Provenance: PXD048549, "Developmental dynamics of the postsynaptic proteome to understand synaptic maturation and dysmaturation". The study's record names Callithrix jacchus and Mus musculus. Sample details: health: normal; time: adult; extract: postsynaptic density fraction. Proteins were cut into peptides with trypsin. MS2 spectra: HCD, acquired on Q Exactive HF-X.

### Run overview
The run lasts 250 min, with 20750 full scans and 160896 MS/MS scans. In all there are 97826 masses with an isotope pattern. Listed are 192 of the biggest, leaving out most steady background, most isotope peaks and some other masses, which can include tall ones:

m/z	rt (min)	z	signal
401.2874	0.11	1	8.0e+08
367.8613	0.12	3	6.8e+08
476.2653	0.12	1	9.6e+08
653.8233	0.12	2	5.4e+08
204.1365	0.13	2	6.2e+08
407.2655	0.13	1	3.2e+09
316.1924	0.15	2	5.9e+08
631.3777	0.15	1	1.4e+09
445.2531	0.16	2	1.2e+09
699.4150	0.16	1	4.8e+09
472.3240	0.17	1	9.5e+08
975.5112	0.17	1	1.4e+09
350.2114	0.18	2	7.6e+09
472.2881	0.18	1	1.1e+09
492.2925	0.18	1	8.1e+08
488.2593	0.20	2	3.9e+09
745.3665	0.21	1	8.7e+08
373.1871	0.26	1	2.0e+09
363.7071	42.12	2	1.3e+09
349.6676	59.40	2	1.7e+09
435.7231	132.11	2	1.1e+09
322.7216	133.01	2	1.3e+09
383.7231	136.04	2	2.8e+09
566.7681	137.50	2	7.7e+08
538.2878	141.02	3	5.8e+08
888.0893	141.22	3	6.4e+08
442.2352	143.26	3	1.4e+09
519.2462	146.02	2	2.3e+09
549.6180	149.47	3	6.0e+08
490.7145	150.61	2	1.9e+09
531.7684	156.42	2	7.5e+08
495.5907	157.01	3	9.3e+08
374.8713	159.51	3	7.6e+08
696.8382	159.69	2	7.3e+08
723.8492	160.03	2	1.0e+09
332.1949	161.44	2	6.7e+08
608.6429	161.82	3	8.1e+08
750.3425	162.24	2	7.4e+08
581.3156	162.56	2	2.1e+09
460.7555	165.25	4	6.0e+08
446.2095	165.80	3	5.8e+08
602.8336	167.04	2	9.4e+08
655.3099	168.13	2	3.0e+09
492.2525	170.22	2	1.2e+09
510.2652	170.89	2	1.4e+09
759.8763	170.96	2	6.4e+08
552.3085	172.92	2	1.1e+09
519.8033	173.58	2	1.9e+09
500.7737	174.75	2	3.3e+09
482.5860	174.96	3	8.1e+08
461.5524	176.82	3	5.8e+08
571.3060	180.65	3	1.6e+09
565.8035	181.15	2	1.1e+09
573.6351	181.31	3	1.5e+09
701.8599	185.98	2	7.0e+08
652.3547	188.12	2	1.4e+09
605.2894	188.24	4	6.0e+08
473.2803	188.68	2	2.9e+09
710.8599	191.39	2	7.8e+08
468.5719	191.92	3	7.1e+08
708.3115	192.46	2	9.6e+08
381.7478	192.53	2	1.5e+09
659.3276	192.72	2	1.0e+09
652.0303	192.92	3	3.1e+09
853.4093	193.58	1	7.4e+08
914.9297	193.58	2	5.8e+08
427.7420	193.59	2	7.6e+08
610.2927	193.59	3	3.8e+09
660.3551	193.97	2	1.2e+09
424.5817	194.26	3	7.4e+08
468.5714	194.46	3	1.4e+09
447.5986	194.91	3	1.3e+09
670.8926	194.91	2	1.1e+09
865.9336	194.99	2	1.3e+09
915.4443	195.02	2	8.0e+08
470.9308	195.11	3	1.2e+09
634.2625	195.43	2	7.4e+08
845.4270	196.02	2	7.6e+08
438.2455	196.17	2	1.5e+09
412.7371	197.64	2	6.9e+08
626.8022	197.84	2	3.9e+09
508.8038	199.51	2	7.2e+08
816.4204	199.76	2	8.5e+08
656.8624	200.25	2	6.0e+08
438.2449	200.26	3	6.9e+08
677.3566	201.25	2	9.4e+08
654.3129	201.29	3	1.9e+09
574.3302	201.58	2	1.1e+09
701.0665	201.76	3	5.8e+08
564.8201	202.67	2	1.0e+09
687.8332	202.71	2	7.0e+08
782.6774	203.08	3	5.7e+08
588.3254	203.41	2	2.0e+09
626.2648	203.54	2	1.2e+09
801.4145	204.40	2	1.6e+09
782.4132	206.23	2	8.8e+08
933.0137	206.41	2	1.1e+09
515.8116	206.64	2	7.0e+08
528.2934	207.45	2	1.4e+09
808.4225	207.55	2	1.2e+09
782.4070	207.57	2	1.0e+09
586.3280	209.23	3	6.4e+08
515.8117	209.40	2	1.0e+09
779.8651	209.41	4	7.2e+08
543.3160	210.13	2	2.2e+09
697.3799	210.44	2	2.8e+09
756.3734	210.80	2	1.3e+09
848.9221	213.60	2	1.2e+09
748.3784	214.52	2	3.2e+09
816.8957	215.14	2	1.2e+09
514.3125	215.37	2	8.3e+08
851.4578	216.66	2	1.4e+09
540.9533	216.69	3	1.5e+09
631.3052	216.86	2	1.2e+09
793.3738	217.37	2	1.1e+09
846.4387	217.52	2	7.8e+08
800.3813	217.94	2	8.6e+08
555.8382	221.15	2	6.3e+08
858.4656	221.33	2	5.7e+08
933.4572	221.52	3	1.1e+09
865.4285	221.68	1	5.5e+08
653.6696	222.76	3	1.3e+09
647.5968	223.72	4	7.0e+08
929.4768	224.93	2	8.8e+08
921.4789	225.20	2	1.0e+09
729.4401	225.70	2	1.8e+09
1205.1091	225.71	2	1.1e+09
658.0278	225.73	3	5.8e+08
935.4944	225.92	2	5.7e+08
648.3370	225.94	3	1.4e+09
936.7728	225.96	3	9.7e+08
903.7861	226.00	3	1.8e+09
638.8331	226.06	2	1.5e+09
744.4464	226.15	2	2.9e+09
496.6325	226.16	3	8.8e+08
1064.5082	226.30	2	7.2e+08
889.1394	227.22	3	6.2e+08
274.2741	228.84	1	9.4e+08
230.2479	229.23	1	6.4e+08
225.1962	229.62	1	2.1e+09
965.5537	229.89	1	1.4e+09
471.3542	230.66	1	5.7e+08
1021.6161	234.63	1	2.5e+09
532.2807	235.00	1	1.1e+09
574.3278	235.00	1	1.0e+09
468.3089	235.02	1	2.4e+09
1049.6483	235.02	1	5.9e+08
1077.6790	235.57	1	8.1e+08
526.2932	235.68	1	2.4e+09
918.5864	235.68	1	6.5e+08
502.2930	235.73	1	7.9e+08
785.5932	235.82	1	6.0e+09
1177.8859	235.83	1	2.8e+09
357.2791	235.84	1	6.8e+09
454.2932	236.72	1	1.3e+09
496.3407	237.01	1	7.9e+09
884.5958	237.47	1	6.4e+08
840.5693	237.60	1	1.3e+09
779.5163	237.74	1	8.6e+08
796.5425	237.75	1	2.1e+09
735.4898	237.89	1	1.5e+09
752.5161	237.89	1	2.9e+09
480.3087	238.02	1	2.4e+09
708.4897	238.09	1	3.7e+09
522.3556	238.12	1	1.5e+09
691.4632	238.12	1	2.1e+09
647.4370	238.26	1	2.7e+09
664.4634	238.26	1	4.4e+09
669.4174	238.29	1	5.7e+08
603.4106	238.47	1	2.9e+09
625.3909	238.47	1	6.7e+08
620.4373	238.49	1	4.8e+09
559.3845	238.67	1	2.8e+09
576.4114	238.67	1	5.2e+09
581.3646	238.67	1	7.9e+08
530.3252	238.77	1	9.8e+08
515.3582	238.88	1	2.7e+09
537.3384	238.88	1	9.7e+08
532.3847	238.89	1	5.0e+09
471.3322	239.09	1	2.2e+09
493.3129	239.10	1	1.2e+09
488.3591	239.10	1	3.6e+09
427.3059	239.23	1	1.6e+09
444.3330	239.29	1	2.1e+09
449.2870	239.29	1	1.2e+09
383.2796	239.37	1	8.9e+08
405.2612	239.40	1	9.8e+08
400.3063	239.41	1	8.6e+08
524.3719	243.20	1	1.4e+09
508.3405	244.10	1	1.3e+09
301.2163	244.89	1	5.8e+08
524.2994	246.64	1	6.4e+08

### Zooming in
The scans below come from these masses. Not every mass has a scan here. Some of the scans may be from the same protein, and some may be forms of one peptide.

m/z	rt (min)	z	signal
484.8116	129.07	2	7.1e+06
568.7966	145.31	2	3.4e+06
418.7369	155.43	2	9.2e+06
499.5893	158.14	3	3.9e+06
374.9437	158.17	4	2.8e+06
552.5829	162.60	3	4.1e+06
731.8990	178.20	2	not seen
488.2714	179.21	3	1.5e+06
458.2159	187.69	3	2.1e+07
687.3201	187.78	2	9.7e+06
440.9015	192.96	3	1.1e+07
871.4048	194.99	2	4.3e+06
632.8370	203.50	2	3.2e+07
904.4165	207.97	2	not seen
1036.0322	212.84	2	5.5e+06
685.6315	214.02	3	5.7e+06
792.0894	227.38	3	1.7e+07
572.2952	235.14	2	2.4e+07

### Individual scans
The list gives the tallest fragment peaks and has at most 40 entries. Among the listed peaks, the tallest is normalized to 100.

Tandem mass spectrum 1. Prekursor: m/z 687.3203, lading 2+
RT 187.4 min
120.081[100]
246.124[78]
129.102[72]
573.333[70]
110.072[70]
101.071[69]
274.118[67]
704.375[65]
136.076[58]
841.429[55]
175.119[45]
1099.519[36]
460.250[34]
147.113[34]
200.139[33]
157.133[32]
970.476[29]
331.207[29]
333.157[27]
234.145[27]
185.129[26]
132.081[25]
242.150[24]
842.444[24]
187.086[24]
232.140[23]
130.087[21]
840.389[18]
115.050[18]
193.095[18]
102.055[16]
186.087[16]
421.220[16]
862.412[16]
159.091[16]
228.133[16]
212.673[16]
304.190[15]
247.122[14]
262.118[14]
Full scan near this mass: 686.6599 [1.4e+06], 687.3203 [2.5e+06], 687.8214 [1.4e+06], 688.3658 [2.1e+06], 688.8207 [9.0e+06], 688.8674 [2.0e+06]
Marked peaks:
246.124: a2
573.333: y5
110.072: imm H
274.118: b2
704.375: y6
841.429: y7
175.119: y1
1099.519: y9
460.250: y4
970.476: y8
331.207: y3
232.140: y2
102.055: imm E
421.220: y7^2
159.091: imm W
Putative peptide: SWEEHMIEVGR as its M+1 isotope
Estimated probability: 0.99

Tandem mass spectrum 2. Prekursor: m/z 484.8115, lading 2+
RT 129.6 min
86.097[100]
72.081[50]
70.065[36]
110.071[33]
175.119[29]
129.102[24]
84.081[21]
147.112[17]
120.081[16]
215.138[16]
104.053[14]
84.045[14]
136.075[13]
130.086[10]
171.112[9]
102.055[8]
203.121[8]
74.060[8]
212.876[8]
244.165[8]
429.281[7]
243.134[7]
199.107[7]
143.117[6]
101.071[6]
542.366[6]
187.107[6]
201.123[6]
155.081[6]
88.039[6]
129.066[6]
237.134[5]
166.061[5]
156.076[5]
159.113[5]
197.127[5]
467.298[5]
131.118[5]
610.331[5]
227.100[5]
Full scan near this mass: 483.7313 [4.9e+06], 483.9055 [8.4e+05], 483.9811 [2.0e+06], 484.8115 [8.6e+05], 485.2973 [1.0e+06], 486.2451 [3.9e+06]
Marked peaks:
86.097: imm L/I
70.065: imm P
129.102: y1-H2O
84.081: imm K-NH3
147.112: y1
215.138: a2
84.045: imm E-H2O
130.086: y1-NH3
102.055: a1
244.165: y2
429.281: y4
243.134: b2
542.366: y5
Putative peptide: ELALLGKPK
Estimated probability: 0.98

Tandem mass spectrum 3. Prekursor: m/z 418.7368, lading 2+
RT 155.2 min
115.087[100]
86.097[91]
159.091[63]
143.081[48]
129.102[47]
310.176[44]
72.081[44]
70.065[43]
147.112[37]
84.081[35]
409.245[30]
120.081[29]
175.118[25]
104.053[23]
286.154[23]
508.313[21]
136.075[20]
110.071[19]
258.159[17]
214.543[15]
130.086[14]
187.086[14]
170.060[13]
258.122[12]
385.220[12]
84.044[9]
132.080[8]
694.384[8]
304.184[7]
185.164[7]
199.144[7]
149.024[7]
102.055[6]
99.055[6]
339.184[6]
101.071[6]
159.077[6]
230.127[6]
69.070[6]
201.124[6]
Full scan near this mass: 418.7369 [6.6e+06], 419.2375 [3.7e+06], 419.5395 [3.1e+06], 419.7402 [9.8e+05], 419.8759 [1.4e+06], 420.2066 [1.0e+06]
Marked peaks:
115.087: a2
159.091: imm W
143.081: b2
129.102: y1-H2O
310.176: y2
72.081: imm V
147.112: y1
84.081: imm K-NH3
409.245: y3
286.154: int WV
508.313: y4
136.075: imm Y
258.159: int WV-CO
130.086: y1-NH3
258.122: int AW
385.220: int WVV
199.144: int VV
339.184: y5-NH3^2
230.127: int AW-CO
Putative peptide: AAWVVYK
Estimated probability: 0.99

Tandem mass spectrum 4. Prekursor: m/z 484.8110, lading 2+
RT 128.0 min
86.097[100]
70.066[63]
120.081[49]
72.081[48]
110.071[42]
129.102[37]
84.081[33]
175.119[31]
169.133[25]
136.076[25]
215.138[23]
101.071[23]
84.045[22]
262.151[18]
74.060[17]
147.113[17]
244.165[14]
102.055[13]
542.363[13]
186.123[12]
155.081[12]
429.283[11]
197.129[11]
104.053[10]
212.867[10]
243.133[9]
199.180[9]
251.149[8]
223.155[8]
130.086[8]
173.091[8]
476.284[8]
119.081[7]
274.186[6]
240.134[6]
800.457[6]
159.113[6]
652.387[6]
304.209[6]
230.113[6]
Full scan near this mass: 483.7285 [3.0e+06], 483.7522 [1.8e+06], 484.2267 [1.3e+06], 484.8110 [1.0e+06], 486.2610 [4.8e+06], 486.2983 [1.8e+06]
The same precursor as scan 2, but 2 min earlier. Shared peaks include that scan's b2, y1, y2, y4 and y5.
Marked peaks:
86.097: imm L/I
70.066: imm P
129.102: y1-H2O
84.081: imm K-NH3
215.138: a2
84.045: imm E-H2O
147.113: y1
244.165: y2
102.055: a1
542.363: y5
429.283: y4
243.133: b2
130.086: y1-NH3
Putative peptide: ELALLGKPK
Estimated probability: 0.99

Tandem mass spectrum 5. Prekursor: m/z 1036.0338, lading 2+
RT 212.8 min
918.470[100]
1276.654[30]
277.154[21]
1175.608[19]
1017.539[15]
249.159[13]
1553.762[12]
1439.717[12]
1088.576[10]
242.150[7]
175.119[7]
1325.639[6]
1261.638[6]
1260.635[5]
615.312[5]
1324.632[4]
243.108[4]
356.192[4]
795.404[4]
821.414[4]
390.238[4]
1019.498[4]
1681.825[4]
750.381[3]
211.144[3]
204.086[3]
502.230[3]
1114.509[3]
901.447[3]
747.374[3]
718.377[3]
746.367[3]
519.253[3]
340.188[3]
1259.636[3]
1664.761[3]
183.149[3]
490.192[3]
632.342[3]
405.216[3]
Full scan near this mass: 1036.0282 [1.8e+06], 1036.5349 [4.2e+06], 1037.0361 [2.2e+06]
Marked peaks:
918.470: y8
1276.654: y12
277.154: b2
1175.608: y11
1017.539: y9
249.159: a2
1553.762: y14
1439.717: y13
1088.576: y10
242.150: int IQ
175.119: y1
615.312: b5-NH3
243.108: int QN
356.192: int IQN
795.404: b6
821.414: y7
390.238: b3
1681.825: y15
901.447: y8-NH3
747.374: y6-NH3
519.253: int YIQN
1259.636: y12-NH3
632.342: b5
405.216: int YIQ
Putative peptide: LYIQNYTSAVPGTC[+58.0055]LTIR
Estimated probability: 0.99

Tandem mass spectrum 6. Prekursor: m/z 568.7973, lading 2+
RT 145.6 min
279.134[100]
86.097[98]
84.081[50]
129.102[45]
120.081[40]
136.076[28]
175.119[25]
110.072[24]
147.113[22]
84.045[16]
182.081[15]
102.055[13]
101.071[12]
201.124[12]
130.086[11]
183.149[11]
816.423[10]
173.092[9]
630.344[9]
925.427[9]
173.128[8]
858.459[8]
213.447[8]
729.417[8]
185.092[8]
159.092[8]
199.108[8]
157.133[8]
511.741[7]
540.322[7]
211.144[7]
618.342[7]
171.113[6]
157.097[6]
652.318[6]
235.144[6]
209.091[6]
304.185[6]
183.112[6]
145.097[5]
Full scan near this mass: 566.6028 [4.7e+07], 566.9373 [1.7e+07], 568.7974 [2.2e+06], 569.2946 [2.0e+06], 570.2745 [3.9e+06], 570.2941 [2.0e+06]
Marked peaks:
86.097: imm L/I
84.081: imm K-NH3
120.081: imm F
175.119: y1
84.045: imm E-H2O
102.055: imm E
101.071: imm Q
652.318: y5
Putative peptide: KENIFQMAR
Estimated probability: 0.90

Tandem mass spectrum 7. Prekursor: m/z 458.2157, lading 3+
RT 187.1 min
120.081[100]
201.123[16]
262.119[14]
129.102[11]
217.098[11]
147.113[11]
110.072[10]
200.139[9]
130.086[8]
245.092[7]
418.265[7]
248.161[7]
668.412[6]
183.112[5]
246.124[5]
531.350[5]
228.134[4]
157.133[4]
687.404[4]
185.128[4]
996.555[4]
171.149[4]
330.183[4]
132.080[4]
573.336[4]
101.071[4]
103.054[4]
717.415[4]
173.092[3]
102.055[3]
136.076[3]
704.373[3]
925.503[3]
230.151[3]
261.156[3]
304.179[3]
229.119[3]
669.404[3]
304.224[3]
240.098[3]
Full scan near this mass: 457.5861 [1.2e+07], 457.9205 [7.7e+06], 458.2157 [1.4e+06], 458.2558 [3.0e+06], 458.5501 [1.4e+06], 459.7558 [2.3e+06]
Marked peaks:
110.072: imm H
246.124: a2
573.336: y5
102.055: imm E
704.373: y6
Putative peptide: SWEEHMIEVGR
Estimated probability: 0.60

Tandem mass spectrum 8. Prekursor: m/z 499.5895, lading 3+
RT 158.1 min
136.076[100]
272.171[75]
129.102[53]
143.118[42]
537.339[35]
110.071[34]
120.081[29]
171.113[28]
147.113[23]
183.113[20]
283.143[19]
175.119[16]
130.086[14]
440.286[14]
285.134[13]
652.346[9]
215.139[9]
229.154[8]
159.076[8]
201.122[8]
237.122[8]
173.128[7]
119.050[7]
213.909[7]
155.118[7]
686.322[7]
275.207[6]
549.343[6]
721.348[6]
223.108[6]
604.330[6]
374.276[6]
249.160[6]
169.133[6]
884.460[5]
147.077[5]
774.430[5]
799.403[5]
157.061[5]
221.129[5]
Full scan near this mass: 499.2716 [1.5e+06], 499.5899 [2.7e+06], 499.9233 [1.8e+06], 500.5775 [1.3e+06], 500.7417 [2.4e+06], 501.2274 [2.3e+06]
Marked peaks:
136.076: imm Y
129.102: y1-H2O
110.071: imm H
120.081: imm F
147.113: y1
283.143: a2
130.086: y1-NH3
275.207: y2
604.330: y5
374.276: y3
774.430: y7
Putative peptide: YFFHQAVDDVKK
Estimated probability: 0.90

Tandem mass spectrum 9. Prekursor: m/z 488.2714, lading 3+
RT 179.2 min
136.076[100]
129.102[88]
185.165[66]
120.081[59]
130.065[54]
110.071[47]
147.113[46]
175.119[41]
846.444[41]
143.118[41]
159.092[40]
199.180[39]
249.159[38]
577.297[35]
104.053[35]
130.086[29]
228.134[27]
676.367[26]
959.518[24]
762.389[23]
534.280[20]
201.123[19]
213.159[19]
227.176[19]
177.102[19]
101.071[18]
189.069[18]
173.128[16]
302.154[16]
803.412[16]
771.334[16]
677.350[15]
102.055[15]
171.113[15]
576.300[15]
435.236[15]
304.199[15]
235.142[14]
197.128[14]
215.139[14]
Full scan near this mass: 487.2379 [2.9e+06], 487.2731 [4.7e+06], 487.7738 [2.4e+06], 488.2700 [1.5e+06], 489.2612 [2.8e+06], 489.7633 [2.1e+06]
Marked peaks:
136.076: imm Y
175.119: y1
846.444: y7
249.159: a2
959.518: y8
101.071: imm Q
102.055: imm E
Putative peptide: IYVQLAEDDKIR
Estimated probability: 0.65

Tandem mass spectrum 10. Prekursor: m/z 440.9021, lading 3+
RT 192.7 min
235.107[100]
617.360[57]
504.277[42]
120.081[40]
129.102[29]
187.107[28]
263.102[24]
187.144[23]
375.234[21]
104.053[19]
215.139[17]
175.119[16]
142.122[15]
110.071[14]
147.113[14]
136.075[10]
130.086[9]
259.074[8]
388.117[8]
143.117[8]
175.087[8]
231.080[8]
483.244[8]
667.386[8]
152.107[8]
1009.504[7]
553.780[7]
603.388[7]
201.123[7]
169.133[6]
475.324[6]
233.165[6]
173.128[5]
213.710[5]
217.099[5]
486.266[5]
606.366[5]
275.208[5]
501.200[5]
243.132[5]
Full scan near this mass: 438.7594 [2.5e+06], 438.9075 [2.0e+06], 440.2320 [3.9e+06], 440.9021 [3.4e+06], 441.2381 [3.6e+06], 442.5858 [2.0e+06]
Marked peaks:
129.102: y1-H2O
187.144: a2
104.053: imm M
215.139: b2
147.113: y1
130.086: y1-NH3
1009.504: y8
553.780: y9^2
475.324: y4
606.366: y5
275.208: y2
Putative peptide: LTPC[+58.0055]EIMSLKK
Estimated probability: 0.99

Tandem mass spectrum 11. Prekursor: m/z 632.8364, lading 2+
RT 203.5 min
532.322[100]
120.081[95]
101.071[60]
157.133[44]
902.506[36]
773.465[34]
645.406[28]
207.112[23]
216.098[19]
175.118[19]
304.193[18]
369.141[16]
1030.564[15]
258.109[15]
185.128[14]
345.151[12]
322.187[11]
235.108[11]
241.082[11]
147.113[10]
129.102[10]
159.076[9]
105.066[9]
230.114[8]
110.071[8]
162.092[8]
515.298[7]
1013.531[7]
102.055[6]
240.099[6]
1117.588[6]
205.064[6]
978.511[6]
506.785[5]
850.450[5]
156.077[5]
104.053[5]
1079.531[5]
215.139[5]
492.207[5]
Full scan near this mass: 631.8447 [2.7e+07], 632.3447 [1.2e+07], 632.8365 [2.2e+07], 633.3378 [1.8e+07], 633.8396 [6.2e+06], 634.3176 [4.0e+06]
Marked peaks:
532.322: y4
120.081: imm F
101.071: imm Q
902.506: y7
773.465: y6
645.406: y5
207.112: a2
216.098: int SQ
175.118: y1
1030.564: y8
258.109: int QE
345.151: b3-H2O
322.187: y2
235.108: b2
230.114: int QE-CO
515.298: y4-NH3
1013.531: y8-NH3
102.055: imm E
240.099: int QE-H2O
1117.588: y9
506.785: y8-H2O^2
492.207: b4
Putative peptide: FSQEQLPIFR
Estimated probability: 0.99

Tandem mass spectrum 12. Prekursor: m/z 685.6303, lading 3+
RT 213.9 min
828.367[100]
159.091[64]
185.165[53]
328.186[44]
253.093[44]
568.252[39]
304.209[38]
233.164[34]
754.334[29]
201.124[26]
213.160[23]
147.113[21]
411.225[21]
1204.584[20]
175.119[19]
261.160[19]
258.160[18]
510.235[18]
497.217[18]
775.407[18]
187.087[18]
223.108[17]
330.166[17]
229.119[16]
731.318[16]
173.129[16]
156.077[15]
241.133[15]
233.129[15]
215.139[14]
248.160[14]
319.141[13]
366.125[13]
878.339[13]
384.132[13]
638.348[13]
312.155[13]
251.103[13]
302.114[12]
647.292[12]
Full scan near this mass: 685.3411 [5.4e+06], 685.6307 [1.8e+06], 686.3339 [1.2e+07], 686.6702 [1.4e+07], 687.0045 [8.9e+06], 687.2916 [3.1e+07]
Marked peaks:
233.164: a2
175.119: y1
261.160: b2
878.339: y6
Putative peptide: IFTPYFNYMHEC[+58.0055]FER
Estimated probability: 0.60
Looks chimeric with: HDMLAWVNDSLHLNYTK (3+, m/z 686.34): y1 147.113, y2 248.160, b2 253.093, b3 384.132, y3 411.225, b4 497.217, b5 568.252, y5 638.348, b6 754.334, y6 775.407

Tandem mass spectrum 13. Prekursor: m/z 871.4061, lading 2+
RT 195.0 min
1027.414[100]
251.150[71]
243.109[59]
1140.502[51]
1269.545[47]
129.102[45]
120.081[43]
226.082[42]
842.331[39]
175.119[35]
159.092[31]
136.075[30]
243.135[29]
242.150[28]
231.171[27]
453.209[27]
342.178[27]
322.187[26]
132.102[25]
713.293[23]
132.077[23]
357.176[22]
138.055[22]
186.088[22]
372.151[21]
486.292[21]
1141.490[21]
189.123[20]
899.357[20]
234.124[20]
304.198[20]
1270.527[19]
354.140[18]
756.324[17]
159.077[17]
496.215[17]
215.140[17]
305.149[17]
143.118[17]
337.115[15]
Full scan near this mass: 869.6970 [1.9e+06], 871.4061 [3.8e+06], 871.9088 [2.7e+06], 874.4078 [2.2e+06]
Marked peaks:
1027.414: b9
251.150: b2
1140.502: b10
1269.545: b11
842.331: b7
231.171: y2
342.178: int NQV
322.187: b3
132.102: y1
713.293: b6
357.176: int LEN
372.151: int ENQ
899.357: b8
354.140: int ENQ-H2O
756.324: b13^2
Putative peptide: LHAC[+58.0055]TEEGQLENQVI
Estimated probability: 0.99

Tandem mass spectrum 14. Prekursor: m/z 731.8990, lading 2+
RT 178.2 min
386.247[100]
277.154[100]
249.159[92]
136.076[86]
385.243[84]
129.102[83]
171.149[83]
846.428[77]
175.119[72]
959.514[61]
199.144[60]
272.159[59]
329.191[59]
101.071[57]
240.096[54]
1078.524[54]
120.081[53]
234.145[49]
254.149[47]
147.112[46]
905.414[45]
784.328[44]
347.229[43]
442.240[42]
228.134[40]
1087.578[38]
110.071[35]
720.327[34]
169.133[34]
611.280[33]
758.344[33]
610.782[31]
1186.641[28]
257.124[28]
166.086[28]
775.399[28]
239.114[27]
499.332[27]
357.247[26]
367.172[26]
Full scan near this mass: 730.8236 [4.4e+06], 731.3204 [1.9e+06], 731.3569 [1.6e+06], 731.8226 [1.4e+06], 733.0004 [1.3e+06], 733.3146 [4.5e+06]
Marked peaks:
277.154: b2
249.159: a2
136.076: imm Y
846.428: y7
175.119: y1
959.514: y8
101.071: imm Q
1087.578: y9
1186.641: y10
775.399: y6
Putative peptide: IYVQLAEDDKIR
Estimated probability: 0.99

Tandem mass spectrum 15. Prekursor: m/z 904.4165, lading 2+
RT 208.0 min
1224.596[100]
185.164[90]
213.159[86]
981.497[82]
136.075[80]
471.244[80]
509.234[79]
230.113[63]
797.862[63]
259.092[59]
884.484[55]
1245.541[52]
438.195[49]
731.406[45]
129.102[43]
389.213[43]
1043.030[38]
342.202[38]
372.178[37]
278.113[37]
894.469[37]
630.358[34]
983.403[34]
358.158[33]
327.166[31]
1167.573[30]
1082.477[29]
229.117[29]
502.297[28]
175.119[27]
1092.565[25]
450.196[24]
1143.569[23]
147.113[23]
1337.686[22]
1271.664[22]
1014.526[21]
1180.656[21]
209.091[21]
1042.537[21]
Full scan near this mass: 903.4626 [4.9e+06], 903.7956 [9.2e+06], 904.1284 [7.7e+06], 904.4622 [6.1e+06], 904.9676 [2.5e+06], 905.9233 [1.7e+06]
Marked peaks:
136.075: imm Y
1245.541: y10
129.102: y1-H2O
983.403: y8
1082.477: y9
450.196: b4
147.113: y1
Putative peptide: TAYNIYVAEC[+58.0055]FQEAK
Estimated probability: 0.90

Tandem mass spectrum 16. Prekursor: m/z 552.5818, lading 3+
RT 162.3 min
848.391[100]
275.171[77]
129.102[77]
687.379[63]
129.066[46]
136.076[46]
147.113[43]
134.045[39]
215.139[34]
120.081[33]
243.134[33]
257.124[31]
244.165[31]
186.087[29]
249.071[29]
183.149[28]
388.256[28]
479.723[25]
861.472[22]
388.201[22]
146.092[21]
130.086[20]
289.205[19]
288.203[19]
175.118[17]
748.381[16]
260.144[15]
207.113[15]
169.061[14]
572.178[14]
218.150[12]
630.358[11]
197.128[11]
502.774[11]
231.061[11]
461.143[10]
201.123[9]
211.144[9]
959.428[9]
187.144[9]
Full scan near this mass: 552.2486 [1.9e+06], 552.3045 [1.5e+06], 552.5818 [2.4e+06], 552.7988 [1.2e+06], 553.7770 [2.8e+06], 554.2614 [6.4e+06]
Marked peaks:
134.045: y1
120.081: imm F
243.134: b4^2
249.071: y2
388.201: b3
260.144: b2
231.061: y2-H2O
Putative peptide: MKQPSKDDTDFLDD as its M+1 isotope
Estimated probability: 0.90

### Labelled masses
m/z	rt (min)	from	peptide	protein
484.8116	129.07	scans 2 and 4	ELALLGKPK	TFAM
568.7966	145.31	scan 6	KENIFQMAR	SNX27
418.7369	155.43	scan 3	AAWVVYK	TFAM
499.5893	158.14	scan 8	YFFHQAVDDVKK	SNX27
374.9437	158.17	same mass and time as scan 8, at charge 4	YFFHQAVDDVKK	SNX27
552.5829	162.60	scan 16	MKQPSKDDTDFLDD as its M+1 isotope	TFAM
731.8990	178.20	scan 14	IYVQLAEDDKIR	TFAM
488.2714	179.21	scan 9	IYVQLAEDDKIR (uncertain)	TFAM, if the peptide is right
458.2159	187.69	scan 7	SWEEHMIEVGR (uncertain)	TFAM, if the peptide is right
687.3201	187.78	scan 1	SWEEHMIEVGR as its M+1 isotope	TFAM
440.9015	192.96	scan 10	LTPC[+58.0055]EIMSLKK	TFAM
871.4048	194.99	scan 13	LHAC[+58.0055]TEEGQLENQVI	SNX27
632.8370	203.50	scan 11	FSQEQLPIFR	TFAM
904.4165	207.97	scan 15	TAYNIYVAEC[+58.0055]FQEAK	TFAM
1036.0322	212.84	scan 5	LYIQNYTSAVPGTC[+58.0055]LTIR	SNX27
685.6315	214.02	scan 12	IFTPYFNYMHEC[+58.0055]FER (uncertain)	SNX27, if the peptide is right
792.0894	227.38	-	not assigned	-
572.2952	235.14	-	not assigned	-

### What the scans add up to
- Scans 1, 2, 3, 4, 10, 11, 14, 15 and 16: 8 peptides of Transcription factor A, mitochondrial (TFAM, F6QBQ9). These scans cover residues 60-69, 105-111, 121-131, 148-156, 160-174, 199-210, 217-227 and 234-247 of its 247 residues. Scans 7 and 9 may belong here too.
- Scans 5, 6, 8 and 13: 4 peptides of Sorting nexin-27 (SNX27, B0KWD2). These scans cover residues 342-359, 380-391, 454-468 and 526-534 of its 542 residues. Scan 12 may belong here too.